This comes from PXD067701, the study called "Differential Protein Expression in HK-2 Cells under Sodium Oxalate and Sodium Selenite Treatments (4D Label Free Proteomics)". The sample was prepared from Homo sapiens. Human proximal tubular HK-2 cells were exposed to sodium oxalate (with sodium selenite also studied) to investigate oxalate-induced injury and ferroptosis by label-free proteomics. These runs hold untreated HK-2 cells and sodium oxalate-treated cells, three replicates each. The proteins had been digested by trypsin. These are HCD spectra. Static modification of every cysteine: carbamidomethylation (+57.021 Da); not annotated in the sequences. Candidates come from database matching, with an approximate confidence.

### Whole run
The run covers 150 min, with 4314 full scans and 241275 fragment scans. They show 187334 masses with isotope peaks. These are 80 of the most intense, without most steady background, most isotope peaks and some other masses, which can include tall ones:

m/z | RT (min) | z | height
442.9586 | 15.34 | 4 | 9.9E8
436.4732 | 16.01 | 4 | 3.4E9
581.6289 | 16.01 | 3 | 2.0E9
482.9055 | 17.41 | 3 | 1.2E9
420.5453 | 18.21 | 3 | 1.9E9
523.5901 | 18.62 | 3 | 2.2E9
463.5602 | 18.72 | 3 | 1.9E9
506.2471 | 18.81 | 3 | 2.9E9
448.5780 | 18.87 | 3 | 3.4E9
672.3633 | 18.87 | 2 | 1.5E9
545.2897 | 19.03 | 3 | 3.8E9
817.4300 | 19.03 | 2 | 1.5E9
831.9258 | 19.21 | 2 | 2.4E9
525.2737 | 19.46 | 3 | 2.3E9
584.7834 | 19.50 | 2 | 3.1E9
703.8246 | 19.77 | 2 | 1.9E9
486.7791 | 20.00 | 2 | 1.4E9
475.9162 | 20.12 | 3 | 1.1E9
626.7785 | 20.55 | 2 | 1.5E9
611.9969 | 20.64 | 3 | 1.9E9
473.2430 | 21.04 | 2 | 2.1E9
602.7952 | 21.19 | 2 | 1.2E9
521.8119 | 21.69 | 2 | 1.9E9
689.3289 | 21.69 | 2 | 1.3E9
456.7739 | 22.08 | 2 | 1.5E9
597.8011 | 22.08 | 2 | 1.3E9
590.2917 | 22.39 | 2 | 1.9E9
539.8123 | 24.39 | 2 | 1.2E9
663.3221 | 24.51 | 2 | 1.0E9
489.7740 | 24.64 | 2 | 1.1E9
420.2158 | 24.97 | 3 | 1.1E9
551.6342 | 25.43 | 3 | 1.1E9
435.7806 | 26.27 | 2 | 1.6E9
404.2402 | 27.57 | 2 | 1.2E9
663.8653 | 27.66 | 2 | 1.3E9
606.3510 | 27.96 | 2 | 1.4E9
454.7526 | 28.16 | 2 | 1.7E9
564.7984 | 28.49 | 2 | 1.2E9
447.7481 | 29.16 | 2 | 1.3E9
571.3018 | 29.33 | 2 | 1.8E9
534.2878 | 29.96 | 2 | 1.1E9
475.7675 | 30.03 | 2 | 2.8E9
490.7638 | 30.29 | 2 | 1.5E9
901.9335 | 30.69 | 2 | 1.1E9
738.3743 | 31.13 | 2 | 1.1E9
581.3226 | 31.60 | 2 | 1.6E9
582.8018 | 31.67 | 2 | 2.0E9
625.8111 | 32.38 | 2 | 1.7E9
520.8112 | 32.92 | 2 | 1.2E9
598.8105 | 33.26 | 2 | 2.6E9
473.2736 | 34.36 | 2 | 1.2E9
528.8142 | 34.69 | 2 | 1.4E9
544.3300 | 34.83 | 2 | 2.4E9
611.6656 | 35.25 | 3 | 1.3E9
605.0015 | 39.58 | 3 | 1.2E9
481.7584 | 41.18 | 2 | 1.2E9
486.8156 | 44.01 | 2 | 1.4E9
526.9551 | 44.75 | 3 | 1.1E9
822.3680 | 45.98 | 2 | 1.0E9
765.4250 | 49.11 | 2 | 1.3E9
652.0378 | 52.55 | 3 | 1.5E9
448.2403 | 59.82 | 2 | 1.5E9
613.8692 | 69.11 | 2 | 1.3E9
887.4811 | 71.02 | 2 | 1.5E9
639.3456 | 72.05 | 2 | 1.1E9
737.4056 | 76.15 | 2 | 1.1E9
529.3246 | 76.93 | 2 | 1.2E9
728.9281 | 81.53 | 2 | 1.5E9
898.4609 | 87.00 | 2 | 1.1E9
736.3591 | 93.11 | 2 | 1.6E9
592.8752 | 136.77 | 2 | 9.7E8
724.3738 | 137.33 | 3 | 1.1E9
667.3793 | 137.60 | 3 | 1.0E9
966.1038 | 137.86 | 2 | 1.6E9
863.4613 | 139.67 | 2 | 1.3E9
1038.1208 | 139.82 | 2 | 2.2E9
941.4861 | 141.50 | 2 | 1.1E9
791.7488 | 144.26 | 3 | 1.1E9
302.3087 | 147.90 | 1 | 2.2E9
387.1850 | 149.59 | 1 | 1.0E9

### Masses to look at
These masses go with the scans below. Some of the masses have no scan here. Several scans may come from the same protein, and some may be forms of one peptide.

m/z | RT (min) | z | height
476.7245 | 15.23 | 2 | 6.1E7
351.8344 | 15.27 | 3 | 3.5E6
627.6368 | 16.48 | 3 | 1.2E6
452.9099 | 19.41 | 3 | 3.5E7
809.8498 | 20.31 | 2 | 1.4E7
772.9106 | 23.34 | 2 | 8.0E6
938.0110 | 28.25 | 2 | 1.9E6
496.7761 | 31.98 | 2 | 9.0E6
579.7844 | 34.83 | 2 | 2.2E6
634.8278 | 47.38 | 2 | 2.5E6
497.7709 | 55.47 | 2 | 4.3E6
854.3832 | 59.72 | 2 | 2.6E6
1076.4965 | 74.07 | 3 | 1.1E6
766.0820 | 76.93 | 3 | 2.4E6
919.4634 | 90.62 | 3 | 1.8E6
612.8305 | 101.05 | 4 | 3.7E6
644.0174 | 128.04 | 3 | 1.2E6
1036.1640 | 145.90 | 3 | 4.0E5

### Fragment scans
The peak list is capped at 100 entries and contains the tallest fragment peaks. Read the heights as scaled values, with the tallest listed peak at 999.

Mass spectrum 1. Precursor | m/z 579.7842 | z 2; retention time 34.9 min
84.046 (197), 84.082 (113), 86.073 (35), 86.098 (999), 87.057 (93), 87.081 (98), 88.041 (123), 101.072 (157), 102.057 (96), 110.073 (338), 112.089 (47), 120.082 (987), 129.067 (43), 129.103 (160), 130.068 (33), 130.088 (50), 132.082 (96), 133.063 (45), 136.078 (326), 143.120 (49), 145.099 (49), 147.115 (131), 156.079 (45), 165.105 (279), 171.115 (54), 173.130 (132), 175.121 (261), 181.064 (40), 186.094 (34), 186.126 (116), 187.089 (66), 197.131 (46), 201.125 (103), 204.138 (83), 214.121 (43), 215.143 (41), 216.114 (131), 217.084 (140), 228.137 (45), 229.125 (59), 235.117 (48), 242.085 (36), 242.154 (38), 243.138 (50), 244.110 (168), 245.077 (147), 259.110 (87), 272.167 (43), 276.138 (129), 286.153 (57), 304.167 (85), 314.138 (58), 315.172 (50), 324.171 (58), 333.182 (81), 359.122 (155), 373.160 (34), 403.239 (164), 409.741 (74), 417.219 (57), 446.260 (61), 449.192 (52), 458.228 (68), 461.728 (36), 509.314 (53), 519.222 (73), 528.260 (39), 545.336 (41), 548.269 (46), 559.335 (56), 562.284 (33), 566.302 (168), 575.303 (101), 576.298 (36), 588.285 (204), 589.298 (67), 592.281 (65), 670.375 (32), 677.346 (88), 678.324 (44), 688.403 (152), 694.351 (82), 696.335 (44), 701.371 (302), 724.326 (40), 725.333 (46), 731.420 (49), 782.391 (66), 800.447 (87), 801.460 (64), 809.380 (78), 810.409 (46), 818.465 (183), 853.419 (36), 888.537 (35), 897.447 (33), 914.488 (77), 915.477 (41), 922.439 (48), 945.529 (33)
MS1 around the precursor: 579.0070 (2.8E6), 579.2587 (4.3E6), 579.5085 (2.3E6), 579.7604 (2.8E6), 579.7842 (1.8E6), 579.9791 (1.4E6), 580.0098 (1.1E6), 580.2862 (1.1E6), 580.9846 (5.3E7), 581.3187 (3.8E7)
Labelled peaks: y1 +R at 175.121 | y4 +SYY at 588.285 | y5 +L at 701.371 | y6 +V at 800.447 | y7 +N at 914.488 | b2 +DE at 245.077 | b3 +N at 359.122 | y7-NH3 at 897.447 | a1 at 88.041 | a2 at 217.084 | imm. E-H2O at 84.046 | imm. L/I at 86.098 | imm. N at 87.057 | imm. E at 102.057 | imm. R-NH3 at 112.089 | imm. Y at 136.078
Candidate: DENVLSYYR
Conf.: likely, 65%

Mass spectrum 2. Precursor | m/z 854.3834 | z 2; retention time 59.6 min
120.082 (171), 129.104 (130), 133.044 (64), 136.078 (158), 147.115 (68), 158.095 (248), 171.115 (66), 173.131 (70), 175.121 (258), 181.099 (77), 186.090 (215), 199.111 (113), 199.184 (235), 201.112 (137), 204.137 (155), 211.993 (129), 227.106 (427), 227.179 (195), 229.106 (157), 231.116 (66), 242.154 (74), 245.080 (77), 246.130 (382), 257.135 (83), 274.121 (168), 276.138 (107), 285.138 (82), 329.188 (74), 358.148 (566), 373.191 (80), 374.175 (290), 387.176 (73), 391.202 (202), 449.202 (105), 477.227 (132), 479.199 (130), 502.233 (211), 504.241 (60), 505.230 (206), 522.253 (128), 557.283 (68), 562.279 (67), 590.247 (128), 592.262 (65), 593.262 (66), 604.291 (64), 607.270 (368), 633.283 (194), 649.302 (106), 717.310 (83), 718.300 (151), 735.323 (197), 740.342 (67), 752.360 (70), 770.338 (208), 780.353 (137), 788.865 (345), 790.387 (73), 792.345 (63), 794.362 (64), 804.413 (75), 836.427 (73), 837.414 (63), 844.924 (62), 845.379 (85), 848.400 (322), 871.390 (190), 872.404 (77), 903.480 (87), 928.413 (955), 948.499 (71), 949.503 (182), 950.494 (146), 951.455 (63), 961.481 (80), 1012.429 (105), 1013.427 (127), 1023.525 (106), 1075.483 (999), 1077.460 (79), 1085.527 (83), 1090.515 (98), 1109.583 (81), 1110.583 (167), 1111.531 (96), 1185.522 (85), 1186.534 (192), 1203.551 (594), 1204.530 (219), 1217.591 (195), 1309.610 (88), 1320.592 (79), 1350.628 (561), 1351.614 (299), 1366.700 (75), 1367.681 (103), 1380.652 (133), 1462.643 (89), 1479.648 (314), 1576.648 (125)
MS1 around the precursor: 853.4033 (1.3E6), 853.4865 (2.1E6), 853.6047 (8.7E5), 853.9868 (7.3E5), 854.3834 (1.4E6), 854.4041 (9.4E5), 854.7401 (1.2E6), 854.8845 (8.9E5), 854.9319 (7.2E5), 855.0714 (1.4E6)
Labelled peaks: y1 +R at 175.121 | y3 +SE at 391.202 | y5 +SE at 607.270 | y6 +Y at 770.338 | y7 +T at 871.390 | y8 +G at 928.413 | y9 +F at 1075.483 | y10 +Q at 1203.551 | y11 +F at 1350.628 | y12 +E at 1479.648 | y12^2 at 740.342 | y13^2 +P at 788.865 | b2 +MP at 229.106 | b3 +E at 358.148 | b5 +FQ at 633.283 | b6 +F at 780.353 | y1-NH3 at 158.095 | y3-H2O at 373.191 | y3-NH3 at 374.175 | y4-H2O at 502.233 | y5-NH3 at 590.247 | y10-H2O at 1185.522 | y10-NH3 at 1186.534 | y10-H2O^2 at 593.262 | y12-NH3 at 1462.643 | prec-H2O^2 at 845.379 | PEFQF internal at 649.302 | imm. F at 120.082 | imm. Y at 136.078
Candidate: MPEFQFGTYSESER
Conf.: confident, 99%

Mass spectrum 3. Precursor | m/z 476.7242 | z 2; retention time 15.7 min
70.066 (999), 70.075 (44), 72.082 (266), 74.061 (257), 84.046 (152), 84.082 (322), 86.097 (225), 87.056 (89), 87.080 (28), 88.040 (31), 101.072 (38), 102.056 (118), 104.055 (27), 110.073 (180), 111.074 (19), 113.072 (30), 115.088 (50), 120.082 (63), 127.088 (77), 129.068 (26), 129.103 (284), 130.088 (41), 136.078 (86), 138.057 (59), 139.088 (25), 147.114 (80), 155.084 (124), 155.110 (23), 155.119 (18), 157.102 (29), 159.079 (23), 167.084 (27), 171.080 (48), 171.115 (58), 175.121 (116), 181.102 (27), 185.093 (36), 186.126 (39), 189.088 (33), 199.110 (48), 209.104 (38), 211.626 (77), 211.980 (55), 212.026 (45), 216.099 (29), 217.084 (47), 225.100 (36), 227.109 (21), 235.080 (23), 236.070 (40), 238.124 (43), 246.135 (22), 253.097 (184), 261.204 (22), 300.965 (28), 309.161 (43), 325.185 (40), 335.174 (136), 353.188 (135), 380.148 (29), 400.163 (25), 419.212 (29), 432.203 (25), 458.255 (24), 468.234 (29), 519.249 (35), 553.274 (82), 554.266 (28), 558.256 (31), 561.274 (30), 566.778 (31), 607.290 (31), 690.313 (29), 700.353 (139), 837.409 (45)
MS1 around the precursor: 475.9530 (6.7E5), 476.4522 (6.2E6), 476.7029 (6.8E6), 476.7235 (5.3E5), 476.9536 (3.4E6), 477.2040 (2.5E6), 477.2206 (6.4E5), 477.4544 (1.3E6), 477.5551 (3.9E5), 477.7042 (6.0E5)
Labelled peaks: y1 +R at 175.121 | y4 +QYS at 553.274 | y5 +F at 700.353 | y6 +H at 837.409 | y6^2 at 419.212 | b2 +DH at 253.097 | b3 +F at 400.163 | b2-H2O at 235.080 | a1 at 88.040 | a2 at 225.100 | imm. Q-NH3 at 84.046 | imm. Q at 101.072 | imm. H at 110.073 | imm. F at 120.082 | imm. Y at 136.078
Candidate: DHFQYSR
Conf.: unlikely, 35%

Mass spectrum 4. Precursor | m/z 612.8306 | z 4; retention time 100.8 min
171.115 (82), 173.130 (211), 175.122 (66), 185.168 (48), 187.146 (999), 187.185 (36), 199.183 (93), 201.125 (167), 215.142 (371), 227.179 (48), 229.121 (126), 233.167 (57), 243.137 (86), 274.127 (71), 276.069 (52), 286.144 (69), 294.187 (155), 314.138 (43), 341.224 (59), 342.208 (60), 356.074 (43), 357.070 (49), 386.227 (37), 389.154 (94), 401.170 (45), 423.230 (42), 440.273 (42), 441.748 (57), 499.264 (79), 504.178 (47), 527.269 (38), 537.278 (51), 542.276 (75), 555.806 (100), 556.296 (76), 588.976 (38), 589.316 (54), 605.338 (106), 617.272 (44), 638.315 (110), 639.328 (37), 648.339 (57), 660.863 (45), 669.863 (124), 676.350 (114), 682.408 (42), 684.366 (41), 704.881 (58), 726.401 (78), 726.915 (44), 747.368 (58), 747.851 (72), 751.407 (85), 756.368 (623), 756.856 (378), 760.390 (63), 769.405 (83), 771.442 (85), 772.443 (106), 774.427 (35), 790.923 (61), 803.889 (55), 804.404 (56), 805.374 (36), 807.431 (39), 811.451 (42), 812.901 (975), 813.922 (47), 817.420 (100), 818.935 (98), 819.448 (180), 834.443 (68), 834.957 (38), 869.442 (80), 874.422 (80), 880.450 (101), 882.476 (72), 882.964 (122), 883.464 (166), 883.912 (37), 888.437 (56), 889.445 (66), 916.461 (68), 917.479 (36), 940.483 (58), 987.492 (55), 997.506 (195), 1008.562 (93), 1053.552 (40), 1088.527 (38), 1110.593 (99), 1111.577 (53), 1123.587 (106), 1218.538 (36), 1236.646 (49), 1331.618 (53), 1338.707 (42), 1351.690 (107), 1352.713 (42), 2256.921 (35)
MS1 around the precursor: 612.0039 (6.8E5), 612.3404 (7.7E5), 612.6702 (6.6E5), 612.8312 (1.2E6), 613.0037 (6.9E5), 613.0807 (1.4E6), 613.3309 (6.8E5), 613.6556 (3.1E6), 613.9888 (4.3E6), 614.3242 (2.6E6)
Labelled peaks: y1 +R at 175.122 | y9 at 940.483 | y10 +G at 997.506 | y10^2 at 499.264 | y11 +L at 1110.593 | y11^2 at 555.806 | b13 at 1338.707 | y22-H2O^2 at 1111.577
Candidate: [-17.0265]-QPSLLAPPGPPNWLGPPTQSGTPR
Conf.: possible, 45%

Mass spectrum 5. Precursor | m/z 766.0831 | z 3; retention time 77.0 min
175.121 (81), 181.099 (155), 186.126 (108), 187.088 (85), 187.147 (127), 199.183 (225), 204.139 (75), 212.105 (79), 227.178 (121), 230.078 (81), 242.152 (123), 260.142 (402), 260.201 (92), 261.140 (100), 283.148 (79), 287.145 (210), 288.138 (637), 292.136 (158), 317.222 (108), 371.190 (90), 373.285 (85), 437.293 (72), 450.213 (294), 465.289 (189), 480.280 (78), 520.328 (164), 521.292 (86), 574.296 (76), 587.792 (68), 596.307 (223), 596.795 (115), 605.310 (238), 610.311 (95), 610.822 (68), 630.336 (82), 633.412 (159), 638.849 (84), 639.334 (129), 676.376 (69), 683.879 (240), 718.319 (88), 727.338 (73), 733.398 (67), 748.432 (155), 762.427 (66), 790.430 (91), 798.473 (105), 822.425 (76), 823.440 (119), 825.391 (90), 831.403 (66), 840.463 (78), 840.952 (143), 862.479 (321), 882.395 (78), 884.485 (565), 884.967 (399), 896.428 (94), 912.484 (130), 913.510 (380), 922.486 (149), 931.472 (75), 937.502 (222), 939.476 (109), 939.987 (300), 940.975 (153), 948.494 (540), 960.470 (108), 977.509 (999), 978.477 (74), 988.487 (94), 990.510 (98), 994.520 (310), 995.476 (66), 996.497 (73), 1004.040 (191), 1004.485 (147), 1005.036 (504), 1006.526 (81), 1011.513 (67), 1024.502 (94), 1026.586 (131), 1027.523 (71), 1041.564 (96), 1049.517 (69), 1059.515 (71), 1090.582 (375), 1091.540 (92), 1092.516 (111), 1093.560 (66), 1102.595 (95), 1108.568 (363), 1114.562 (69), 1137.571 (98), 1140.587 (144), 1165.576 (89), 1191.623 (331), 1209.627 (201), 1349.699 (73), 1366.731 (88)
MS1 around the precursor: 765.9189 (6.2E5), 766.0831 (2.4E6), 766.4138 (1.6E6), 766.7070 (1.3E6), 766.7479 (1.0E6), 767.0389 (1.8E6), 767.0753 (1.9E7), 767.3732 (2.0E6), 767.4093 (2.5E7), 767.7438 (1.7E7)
Labelled peaks: y1 +R at 175.121 | y8 at 1041.564 | y8^2 at 521.292 | y11 +PID at 1366.731 | y11^2 at 683.879 | y12^2 +V at 733.398 | y13^2 +N at 790.430 | y14^2 +T at 840.952 | y16^2 +QS at 948.494 | y17^2 +I at 1005.036 | b2 +TW at 288.138 | b7 at 831.403 | b9 +VP at 1027.523 | b10 +I at 1140.587 | y11-NH3 at 1349.699 | y16-H2O^2 at 939.476 | y16-NH3^2 at 939.987 | b17-NH3^2 at 996.497 | a2 at 260.142
Candidate: TWIQSTNVPIDIEEERPIR
Conf.: confident, 99%

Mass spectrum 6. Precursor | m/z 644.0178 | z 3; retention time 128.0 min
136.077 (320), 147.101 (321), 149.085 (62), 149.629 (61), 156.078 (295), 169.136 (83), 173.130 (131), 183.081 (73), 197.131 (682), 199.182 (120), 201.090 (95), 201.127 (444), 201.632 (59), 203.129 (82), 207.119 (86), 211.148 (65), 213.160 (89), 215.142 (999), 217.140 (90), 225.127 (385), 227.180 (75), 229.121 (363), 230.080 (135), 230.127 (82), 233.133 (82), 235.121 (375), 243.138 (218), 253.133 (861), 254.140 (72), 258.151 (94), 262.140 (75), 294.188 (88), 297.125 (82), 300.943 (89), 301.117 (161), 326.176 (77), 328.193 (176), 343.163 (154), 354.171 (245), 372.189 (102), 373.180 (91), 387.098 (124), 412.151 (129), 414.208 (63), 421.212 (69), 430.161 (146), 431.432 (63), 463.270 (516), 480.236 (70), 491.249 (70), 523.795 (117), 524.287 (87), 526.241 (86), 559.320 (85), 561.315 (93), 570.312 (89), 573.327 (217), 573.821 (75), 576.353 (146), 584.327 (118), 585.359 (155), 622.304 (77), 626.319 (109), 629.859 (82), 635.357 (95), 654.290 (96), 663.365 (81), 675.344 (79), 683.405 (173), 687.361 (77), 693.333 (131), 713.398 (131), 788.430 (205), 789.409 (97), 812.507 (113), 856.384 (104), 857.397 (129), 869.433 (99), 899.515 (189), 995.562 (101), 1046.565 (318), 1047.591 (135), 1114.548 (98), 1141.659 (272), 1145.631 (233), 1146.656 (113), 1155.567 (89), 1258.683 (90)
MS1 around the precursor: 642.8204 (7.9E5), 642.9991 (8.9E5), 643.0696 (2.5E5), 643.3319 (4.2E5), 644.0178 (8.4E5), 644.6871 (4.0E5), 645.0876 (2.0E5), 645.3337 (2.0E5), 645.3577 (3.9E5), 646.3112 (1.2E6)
Labelled peaks: y1 +H at 156.078 | y2 +P at 253.133 | y4 +PL at 463.270 | y5 +I at 576.353 | y6 +H at 713.398 | y8 +SV at 899.515 | y9 +F at 1046.565 | y9^2 at 523.795 | y10 +V at 1145.631 | y10^2 at 573.327 | y11^2 +I at 629.859 | b2 +EI at 243.138 | y2-H2O at 235.121 | b2-H2O at 225.127 | b3-H2O at 354.171 | a2 at 215.142 | AND internal at 301.117 | NDI internal at 343.163 | EAND internal at 430.161
Candidate: EIEANDIVFSVHIPLPH
Conf.: confident, 99%

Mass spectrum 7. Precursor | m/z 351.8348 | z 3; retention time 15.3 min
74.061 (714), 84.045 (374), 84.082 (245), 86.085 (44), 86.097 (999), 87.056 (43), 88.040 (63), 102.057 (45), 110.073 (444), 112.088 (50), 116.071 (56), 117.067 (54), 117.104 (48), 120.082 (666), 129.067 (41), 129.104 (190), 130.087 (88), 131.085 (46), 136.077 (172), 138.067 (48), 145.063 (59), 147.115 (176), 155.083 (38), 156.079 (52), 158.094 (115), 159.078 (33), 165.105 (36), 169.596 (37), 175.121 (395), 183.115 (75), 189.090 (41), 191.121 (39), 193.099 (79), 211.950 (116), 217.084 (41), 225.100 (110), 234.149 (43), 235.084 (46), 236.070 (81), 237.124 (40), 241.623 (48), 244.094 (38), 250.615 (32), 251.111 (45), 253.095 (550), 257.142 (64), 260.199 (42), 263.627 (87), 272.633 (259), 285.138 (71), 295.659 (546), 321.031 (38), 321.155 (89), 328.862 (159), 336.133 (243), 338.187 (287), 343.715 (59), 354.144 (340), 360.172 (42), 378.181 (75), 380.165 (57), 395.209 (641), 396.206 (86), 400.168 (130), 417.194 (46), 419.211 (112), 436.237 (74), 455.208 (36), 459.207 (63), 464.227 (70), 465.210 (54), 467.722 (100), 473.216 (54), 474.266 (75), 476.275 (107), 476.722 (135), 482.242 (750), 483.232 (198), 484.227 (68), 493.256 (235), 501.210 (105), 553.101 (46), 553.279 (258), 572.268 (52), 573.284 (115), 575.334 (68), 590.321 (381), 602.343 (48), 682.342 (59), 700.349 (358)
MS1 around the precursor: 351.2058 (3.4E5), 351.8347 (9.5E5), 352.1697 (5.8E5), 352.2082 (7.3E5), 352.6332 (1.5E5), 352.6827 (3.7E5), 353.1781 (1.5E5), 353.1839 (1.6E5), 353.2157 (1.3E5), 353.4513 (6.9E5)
Labelled peaks: y1 +R at 175.121 | y4 +QYS at 553.279 | y5 +F at 700.349 | y6^2 +H at 419.211 | y7^2 +D at 476.722 | b2 +TD at 217.084 | b3 +H at 354.144 | b4 +F at 501.210 | b4^2 at 251.111 | y1-NH3 at 158.094 | y5-H2O at 682.342 | y7-H2O^2 at 467.722 | b3-H2O at 336.133 | a1 at 74.061 | a2 at 189.090 | a4 at 473.216 | DHF internal at 400.168 | imm. Q-NH3 at 84.045 | imm. D at 88.040 | imm. H at 110.073 | imm. R-NH3 at 112.088 | imm. F at 120.082 | imm. Y at 136.077
Candidate: TDHFQYSR
Conf.: probable, 90%

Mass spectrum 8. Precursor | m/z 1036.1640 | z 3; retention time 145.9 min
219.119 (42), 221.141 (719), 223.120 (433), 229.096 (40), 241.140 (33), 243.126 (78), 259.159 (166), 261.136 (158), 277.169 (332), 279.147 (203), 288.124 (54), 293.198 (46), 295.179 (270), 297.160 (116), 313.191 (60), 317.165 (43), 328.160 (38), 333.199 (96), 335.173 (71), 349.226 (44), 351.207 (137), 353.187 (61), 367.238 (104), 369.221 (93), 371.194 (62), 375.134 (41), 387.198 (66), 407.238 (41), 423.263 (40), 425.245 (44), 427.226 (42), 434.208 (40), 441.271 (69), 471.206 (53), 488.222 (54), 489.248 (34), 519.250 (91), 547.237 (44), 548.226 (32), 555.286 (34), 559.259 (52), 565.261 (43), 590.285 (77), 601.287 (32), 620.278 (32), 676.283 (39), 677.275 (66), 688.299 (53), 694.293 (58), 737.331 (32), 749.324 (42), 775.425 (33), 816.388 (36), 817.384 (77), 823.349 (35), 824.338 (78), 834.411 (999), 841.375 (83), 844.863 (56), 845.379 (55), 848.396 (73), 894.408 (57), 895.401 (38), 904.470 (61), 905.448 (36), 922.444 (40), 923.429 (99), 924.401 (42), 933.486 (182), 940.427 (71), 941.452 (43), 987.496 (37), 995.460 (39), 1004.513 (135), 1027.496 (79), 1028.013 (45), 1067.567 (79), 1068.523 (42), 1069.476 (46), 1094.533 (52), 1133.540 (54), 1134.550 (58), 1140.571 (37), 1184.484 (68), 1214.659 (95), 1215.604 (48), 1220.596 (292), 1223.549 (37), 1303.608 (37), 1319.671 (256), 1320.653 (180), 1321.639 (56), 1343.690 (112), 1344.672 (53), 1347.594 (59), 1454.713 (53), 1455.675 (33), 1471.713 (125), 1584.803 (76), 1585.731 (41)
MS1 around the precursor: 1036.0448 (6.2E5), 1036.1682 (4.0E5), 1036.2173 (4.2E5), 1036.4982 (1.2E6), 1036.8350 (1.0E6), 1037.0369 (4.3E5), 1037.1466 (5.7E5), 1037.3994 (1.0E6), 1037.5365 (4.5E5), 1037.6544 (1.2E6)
Labelled peaks: y4 at 519.250 | y5 +A at 590.285 | y7 +PF at 834.411 | y8 +V at 933.486 | y9 +A at 1004.513 | y10 +E at 1133.540 | y11 +S at 1220.596 | y12 +V at 1319.671 | b2 +FA at 219.119 | b4 +NT at 434.208 | b5 +M at 565.261 | b6 +E at 694.293 | b7 +F at 841.375 | b8 +V at 940.427 | b9 +E at 1069.476 | b10 +D at 1184.484 | b11 +Y at 1347.594 | y3-H2O at 387.198 | y7-H2O at 816.388 | y7-NH3 at 817.384 | y9-NH3 at 987.496 | y26-NH3^2 at 1471.713 | b5-H2O at 547.237 | b5-NH3 at 548.226 | b6-H2O at 676.283 | b6-NH3 at 677.275 | b7-H2O at 823.349 | b7-NH3 at 824.338 | SEA internal at 288.124 | NVV internal at 313.191 | PFANE internal at 559.259 | PFANEE internal at 688.299 | y10 M+1 at 1134.550
Candidate: FANTMEFVEDYLNNVVSEAVPFANEEK
Conf.: confident, 99%

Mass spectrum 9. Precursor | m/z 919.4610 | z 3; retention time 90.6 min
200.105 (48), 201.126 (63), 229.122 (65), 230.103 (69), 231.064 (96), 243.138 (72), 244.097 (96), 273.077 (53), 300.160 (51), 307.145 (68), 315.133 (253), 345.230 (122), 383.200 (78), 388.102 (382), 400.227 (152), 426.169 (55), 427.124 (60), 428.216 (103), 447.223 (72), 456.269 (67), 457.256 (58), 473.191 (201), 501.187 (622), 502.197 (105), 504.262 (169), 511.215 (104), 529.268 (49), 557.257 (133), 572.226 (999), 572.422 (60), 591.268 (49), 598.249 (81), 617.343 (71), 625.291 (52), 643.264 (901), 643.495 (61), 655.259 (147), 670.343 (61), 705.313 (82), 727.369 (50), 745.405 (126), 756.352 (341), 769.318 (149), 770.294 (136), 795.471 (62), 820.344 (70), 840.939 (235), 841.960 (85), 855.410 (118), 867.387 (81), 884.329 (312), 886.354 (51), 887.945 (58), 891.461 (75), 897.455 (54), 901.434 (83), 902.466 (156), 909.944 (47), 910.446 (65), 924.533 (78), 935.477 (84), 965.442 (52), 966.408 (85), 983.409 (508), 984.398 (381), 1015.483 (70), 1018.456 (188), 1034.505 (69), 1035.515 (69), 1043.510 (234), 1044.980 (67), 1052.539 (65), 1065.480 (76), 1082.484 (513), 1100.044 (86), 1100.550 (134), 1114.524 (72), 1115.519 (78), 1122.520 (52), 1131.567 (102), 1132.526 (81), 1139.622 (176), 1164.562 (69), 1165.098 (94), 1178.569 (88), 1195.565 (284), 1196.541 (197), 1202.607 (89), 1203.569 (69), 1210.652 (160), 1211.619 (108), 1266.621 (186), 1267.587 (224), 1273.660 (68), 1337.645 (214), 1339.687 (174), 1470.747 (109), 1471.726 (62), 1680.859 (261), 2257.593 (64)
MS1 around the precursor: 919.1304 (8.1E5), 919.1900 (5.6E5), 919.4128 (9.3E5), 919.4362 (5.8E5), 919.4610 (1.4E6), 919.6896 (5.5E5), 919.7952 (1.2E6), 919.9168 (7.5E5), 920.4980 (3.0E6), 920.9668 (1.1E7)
Labelled peaks: y7 at 795.471 | y8 +E at 924.533 | y10 +SQ at 1139.622 | y11 +A at 1210.652 | y12 +E at 1339.687 | y13 +M at 1470.747 | y15 +PL at 1680.859 | y15^2 at 840.939 | y16^2 +T at 891.461 | y19^2 +GCS at 1043.510 | y20^2 +L at 1100.044 | y21^2 +E at 1164.562 | b3 +AGA at 200.105 | b4 +D at 315.133 | b5 +I at 428.216 | b6 +E at 557.257 | b7 +L at 670.343 | b8 +G at 727.369 | y19-H2O^2 at 1034.505 | b13-H2O at 1267.587 | a6 at 529.268 | y20^2 M+1 at 1100.550
Candidate: AGADIELGCSTPLMEASQEGHLELVK as its M+1 isotope
Conf.: probable, 90%

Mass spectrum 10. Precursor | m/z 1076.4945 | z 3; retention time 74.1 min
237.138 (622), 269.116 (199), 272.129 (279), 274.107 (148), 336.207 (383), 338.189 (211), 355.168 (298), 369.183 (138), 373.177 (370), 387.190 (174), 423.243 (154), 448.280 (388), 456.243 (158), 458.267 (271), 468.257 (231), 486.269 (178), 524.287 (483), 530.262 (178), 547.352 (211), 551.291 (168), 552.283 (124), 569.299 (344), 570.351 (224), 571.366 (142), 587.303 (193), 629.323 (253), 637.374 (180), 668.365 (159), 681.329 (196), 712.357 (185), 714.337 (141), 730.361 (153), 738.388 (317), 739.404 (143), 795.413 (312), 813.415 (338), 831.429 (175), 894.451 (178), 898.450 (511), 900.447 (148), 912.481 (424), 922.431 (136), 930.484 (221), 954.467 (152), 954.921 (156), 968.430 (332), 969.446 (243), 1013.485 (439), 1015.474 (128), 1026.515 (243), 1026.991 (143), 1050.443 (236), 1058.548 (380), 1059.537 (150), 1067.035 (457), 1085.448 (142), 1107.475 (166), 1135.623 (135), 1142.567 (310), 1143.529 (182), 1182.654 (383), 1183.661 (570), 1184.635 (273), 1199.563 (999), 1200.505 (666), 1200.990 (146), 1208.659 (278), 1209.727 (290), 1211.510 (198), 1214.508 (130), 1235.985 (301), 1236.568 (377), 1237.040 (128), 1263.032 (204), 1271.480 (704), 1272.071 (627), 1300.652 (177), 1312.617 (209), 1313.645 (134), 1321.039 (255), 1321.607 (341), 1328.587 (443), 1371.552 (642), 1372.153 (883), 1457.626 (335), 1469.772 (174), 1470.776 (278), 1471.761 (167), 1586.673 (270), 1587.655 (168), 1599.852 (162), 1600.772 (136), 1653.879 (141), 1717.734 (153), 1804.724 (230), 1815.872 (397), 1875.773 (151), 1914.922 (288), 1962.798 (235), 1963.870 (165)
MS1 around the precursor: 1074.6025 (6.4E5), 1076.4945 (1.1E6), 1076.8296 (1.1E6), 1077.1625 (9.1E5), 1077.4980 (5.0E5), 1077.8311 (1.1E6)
Labelled peaks: y2 +YR at 338.189 | y4 +SV at 524.287 | y5 +L at 637.374 | y7 +CT at 898.450 | y8 +D at 1013.485 | y10 +GE at 1199.563 | y11 +E at 1328.587 | y12 +E at 1457.626 | y13 +E at 1586.673 | y14 +M at 1717.734 | y15 +S at 1804.724 | y16 +A at 1875.773 | y17 +S at 1962.798 | y18^2 +H at 1050.443 | y19^2 +N at 1107.475 | y20^2 +W at 1200.505 | b3 +VGD at 272.129 | b4 +T at 373.177 | b5 +I at 486.269 | b6 +T at 587.303 | b14^2 at 712.357 | y22-NH3^2 at 1263.032 | b4-H2O at 355.168 | b5-H2O at 468.257 | b6-H2O at 569.299 | b7-H2O at 668.365 | b8-H2O at 739.404 | a5 at 458.267 | GDT internal at 274.107 | GDTI internal at 387.190
Candidate: VGDTITVAAWNHSASMEEEGEDCTLSVYR
Conf.: confident, 99%

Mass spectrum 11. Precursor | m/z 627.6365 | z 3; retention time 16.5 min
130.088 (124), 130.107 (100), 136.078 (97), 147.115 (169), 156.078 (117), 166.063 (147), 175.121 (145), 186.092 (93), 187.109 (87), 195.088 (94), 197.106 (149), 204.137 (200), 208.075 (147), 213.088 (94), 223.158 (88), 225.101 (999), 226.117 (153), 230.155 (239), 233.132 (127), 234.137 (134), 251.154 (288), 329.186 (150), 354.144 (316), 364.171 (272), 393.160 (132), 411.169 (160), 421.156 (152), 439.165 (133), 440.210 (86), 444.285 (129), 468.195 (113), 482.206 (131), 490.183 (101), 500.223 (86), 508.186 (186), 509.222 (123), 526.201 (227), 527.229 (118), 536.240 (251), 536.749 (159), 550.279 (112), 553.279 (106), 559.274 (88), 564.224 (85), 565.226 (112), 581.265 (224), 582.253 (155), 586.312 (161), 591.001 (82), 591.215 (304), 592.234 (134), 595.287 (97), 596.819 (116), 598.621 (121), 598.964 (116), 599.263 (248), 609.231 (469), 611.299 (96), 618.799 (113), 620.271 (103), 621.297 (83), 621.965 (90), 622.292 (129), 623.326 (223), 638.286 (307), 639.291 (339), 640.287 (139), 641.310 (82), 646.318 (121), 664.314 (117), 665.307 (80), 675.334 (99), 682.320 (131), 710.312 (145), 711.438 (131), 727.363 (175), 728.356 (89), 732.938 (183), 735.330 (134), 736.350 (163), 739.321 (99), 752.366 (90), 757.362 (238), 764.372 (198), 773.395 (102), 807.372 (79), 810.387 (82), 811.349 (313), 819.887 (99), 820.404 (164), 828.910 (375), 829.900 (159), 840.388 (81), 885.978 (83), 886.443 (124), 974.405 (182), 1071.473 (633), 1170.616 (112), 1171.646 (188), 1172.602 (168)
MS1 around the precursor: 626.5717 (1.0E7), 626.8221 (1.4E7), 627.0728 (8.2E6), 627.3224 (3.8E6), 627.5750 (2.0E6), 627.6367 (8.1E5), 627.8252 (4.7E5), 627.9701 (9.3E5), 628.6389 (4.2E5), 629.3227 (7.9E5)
Labelled peaks: y1 +K at 147.115 | y2 +G at 204.137 | y3 +C at 364.171 | y5 +SV at 550.279 | y6 +C at 710.312 | y7 +T at 811.349 | y8 +Y at 974.405 | y9 +P at 1071.473 | y9^2 at 536.240 | y14^2 at 764.372 | y15^2 +E at 828.910 | y16^3 +H at 598.621 | b2 +SH at 225.101 | b3 +E at 354.144 | b4 +G at 411.169 | b5 +G at 468.195 | b6 +I at 581.265 | b7 +T at 682.320 | y1-NH3 at 130.088 | y2-NH3 at 187.109 | y9-H2O^2 at 527.229 | y13-NH3^2 at 727.363 | y15-H2O^2 at 819.887 | b4-H2O at 393.160 | b7-H2O at 664.314 | a2 at 197.106 | a6 at 553.279 | prec-NH3^3 at 621.965 | GGIT internal at 329.186 | imm. Y at 136.078
Candidate: SHEGGITKPYTCSVCGK
Conf.: confident, 99%

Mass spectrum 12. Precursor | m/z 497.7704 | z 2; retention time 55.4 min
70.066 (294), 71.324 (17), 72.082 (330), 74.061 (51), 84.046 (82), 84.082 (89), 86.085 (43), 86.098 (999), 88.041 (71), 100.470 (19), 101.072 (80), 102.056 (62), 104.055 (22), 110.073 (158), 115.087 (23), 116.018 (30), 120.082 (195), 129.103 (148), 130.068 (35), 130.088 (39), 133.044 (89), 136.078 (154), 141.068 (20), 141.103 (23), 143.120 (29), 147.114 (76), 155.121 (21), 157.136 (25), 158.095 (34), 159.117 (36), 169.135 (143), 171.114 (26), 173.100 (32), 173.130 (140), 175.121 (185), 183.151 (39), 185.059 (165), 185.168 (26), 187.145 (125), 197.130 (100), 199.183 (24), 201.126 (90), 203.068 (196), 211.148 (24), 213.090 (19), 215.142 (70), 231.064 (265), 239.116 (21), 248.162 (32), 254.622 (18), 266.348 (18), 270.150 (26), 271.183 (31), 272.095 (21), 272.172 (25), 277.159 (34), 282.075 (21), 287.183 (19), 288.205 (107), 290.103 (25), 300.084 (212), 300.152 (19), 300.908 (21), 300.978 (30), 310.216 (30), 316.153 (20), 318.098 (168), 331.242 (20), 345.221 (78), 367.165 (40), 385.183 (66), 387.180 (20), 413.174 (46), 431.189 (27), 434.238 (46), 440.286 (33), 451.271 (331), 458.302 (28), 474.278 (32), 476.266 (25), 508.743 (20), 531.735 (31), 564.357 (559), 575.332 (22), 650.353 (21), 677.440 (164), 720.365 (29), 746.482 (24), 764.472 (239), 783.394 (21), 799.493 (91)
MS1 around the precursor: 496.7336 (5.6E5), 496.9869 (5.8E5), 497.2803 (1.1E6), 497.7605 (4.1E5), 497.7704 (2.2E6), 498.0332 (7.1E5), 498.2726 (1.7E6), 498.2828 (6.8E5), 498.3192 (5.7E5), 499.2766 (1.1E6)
Labelled peaks: y1 +R at 175.121 | y2 +L at 288.205 | y3 +Y at 451.271 | y4 +L at 564.357 | y5 +L at 677.440 | y6 +S at 764.472 | b2 +DD at 231.064 | b3 +S at 318.098 | b4 +L at 431.189 | y1-NH3 at 158.095 | y2-NH3 at 271.183 | y3-NH3 at 434.238 | b3-H2O at 300.084 | b4-H2O at 413.174 | a1 at 88.041 | a2 at 203.068 | a3 at 290.103 | SL-CO internal at 173.130 | SL internal at 201.126 | LY internal at 277.159 | DSL internal at 316.153 | imm. L/I at 86.098 | imm. Y at 136.078
Candidate: DDSLLYLR
Conf.: confident, 99%

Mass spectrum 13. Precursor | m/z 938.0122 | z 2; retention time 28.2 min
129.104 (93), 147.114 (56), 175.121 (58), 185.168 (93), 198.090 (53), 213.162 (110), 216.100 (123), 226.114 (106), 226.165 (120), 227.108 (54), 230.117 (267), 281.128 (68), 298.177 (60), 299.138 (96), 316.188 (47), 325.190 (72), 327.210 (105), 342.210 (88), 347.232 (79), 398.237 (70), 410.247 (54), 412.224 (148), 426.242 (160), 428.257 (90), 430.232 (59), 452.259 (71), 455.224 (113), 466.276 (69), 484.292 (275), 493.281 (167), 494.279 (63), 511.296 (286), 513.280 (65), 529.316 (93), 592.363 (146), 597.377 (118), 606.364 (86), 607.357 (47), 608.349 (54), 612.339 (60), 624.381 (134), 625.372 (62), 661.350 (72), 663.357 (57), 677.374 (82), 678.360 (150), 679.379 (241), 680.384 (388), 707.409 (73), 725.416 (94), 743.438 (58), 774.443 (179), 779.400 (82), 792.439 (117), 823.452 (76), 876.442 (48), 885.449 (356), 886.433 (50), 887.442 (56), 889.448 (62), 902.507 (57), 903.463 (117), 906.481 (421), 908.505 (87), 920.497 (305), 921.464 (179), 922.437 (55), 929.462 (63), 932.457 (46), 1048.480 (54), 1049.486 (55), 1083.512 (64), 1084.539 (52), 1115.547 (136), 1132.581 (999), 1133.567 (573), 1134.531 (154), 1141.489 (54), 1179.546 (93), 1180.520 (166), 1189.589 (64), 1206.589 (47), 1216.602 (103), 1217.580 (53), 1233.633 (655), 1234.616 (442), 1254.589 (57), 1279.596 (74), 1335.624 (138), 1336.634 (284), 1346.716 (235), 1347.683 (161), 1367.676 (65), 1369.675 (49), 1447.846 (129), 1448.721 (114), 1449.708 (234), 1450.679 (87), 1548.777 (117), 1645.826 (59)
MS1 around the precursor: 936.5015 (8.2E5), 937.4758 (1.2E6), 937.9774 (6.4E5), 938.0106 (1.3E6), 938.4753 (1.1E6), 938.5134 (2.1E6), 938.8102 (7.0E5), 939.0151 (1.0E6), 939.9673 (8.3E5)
Labelled peaks: y2 +PN at 230.117 | y6 at 680.384 | y8 +PE at 906.481 | y10 +PE at 1132.581 | y11 +T at 1233.633 | y12 +I at 1346.716 | b2 +LV at 213.162 | b3 +N at 327.210 | b4 +T at 428.257 | b7 +TIT at 743.438 | b15^2 at 823.452 | y6-NH3 at 663.357 | y8-NH3 at 889.448 | y10-NH3 at 1115.547 | y11-NH3 at 1216.602 | y15-NH3 at 1645.826 | b4-H2O at 410.247 | b5-H2O at 511.296 | b6-H2O at 624.381 | b6-NH3 at 625.372 | a2 at 185.168 | NTTI internal at 430.232 | PEPK internal at 452.259 | PEPKPQ internal at 677.374 | PEPEPK internal at 678.360
Candidate: LVNTTITPEPEPKPQPN
Conf.: confident, 99%

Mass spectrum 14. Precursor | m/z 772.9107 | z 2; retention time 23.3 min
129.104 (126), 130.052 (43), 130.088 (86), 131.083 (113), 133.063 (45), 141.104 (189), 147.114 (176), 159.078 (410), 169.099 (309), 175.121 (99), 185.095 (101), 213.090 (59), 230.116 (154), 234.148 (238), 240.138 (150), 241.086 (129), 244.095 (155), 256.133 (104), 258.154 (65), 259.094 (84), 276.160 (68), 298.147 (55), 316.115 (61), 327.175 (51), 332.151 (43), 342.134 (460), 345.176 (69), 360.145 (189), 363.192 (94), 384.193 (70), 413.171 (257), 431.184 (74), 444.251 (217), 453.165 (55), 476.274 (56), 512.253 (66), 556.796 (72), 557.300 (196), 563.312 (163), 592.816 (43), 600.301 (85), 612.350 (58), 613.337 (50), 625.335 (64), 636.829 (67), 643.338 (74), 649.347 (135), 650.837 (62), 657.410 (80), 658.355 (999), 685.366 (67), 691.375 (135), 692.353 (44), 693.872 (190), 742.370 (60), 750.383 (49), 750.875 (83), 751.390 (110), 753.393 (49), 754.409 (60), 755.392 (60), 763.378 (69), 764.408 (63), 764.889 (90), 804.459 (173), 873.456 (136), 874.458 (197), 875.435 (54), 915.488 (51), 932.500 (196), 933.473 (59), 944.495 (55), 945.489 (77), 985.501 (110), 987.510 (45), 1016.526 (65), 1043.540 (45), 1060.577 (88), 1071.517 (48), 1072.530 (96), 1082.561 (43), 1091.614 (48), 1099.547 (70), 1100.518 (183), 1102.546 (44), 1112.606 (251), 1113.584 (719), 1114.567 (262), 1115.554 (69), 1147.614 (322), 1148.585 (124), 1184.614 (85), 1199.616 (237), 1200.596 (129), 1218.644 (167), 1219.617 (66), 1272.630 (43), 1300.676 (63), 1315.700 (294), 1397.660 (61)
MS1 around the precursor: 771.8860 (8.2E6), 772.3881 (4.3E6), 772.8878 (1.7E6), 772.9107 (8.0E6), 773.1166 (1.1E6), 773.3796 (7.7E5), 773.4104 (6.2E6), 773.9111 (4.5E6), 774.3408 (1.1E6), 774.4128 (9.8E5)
Labelled peaks: y1 +K at 147.114 | y2 +S at 234.148 | y3 +E at 363.192 | y4 +L at 476.274 | y5 +S at 563.312 | y6 +Q at 691.375 | y7 +L at 804.459 | y9 +QQ at 1060.577 | y10 +S at 1147.614 | y11 +A at 1218.644 | y12 +P at 1315.700 | y12^2 at 658.355 | y13^2 +A at 693.872 | b2 +SA at 159.078 | b3 +A at 230.116 | b4 +P at 327.175 | y1-H2O at 129.104 | y1-NH3 at 130.088 | y8-NH3 at 915.488 | y9-NH3 at 1043.540 | y12-H2O^2 at 649.347 | y13-NH3^2 at 685.366 | a2 at 131.083 | AAP internal at 240.138 | PAS internal at 256.133 | PASQ internal at 384.193 | PASQQ internal at 512.253 | PASQQL internal at 625.335
Candidate: SAAPASQQLQSLESK
Conf.: confident, 99%

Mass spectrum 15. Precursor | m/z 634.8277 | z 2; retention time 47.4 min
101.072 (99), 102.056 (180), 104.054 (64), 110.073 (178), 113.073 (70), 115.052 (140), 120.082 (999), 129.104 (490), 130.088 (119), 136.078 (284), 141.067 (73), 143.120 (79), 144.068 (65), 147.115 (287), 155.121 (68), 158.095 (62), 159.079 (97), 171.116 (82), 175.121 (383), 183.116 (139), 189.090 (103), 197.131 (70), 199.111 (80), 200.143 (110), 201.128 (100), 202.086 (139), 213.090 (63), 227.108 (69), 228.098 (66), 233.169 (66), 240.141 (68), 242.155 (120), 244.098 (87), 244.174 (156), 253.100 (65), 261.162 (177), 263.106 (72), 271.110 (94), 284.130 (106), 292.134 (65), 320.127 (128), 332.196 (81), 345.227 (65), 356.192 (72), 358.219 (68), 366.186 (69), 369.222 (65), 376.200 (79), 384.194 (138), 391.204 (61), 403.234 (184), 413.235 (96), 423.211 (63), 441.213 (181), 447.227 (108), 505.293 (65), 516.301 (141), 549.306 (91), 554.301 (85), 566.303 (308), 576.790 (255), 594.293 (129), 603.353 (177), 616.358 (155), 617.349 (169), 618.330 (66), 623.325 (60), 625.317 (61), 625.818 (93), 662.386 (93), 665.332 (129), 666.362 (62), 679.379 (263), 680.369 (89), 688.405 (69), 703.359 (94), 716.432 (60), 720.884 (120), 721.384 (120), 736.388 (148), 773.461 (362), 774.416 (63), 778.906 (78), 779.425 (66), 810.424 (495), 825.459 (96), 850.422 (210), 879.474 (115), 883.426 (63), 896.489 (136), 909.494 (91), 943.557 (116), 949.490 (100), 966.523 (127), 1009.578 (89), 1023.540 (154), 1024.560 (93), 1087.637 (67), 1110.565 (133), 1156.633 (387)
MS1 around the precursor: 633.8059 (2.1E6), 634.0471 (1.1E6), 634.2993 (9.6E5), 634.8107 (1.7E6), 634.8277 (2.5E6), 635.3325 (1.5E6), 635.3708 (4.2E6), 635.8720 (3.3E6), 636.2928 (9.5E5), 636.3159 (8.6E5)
Labelled peaks: y1 +R at 175.121 | y3 +ID at 403.234 | y4 +Y at 566.303 | y5 +I at 679.379 | y6 +M at 810.424 | y7 +V at 909.494 | y8 +G at 966.523 | y9 +G at 1023.540 | y10 +S at 1110.565 | b2 +GT at 159.079 | b8 at 703.359 | y1-NH3 at 158.095 | y8-NH3 at 949.490 | b2-H2O at 141.067 | b3-H2O at 228.098 | b6-H2O at 441.213 | prec-H2O^2 at 625.818 | SGG internal at 202.086 | imm. M at 104.054 | imm. Y at 136.078
Candidate: GTSGGVMIYIDR
Conf.: confident, 99%

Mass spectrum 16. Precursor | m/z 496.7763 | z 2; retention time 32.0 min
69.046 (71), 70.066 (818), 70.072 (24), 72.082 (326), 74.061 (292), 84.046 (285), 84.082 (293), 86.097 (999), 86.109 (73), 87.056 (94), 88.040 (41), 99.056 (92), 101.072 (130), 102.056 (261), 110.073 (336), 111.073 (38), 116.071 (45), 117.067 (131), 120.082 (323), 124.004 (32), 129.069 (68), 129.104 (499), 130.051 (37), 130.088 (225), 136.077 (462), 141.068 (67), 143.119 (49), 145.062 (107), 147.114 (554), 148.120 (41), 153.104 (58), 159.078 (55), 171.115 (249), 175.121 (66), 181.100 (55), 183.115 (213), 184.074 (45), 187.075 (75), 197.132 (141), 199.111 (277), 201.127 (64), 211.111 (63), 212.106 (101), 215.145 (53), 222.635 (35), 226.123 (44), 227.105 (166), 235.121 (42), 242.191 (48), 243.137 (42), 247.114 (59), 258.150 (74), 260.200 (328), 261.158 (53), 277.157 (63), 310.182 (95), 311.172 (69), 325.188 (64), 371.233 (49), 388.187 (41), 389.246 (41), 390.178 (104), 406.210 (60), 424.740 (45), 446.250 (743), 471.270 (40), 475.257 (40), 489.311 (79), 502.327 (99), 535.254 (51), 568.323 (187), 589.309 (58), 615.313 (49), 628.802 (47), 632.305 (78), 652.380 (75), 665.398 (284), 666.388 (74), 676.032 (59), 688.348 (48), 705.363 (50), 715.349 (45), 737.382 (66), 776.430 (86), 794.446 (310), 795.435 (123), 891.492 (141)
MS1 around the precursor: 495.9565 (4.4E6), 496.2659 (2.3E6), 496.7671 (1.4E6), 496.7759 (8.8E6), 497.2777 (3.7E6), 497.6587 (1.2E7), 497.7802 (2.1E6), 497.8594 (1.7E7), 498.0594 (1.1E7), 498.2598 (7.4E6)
Labelled peaks: y1 +K at 147.114 | y2 +L at 260.200 | y3 +E at 389.246 | y4 +L at 502.327 | y5 +Y at 665.398 | y6 +E at 794.446 | y7 +P at 891.492 | y7^2 at 446.250 | b2 +TP at 199.111 | y1-H2O at 129.104 | y1-NH3 at 130.088 | y2-H2O at 242.191 | y3-H2O at 371.233 | y6-H2O at 776.430 | b2-H2O at 181.100 | a1 at 74.061 | a2 at 171.115 | PE internal at 227.105 | LE internal at 243.137 | YL internal at 277.157 | imm. P at 70.066 | imm. E-H2O at 84.046 | imm. K-NH3 at 84.082 | imm. L/I at 86.097 | imm. E at 102.056 | imm. Y at 136.077 | y1 M+1 at 148.120
Candidate: TPEYLELK
Conf.: confident, 99%

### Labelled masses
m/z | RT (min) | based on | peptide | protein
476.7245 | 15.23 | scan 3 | DHFQYSR (only a guess) | SLC35E1, if the peptide is right
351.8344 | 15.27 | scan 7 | TDHFQYSR | SLC35E1
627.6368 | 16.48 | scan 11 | SHEGGITKPYTCSVCGK | VEZF1
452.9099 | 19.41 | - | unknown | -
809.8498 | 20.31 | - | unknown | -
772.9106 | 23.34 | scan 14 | SAAPASQQLQSLESK | ADGRG1
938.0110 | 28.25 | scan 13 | LVNTTITPEPEPKPQPN | LUZP1
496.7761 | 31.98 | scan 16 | TPEYLELK | ERLIN1
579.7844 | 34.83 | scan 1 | DENVLSYYR (uncertain) | ITPR3, if the peptide is right
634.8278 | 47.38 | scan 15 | GTSGGVMIYIDR | ERLIN1
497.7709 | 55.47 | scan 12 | DDSLLYLR | MRPL19
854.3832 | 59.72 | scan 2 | MPEFQFGTYSESER | CLPTM1L
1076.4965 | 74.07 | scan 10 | VGDTITVAAWNHSASMEEEGEDCTLSVYR | LUZP1
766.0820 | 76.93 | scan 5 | TWIQSTNVPIDIEEERPIR | ITPR3
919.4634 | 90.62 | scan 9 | AGADIELGCSTPLMEASQEGHLELVK as its M+1 isotope | -
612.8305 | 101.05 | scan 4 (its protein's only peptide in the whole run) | [-17.0265]-QPSLLAPPGPPNWLGPPTQSGTPR (only a guess) | TAOK2, if the peptide is right (rests on one peptide)
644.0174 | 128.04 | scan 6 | EIEANDIVFSVHIPLPH | WLS
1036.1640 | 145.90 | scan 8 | FANTMEFVEDYLNNVVSEAVPFANEEK | ITPR3

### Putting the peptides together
- Scans 5 and 8: 2 peptides of Inositol 1,4,5-trisphosphate-gated calcium channel ITPR3 (ITPR3, Q14573). These scans cover residues 396-414 and 830-856 of its 2671 residues. Scan 1 may belong here too.
- Scans 10 and 13: 2 peptides of Leucine zipper protein 1 (LUZP1, Q86V48). These scans cover residues 673-689 and 1009-1037 of its 1076 residues.
- Scans 15 and 16: 2 peptides of Erlin-1 (ERLIN1, O75477). These scans cover residues 79-90 and 279-286 of its 348 residues.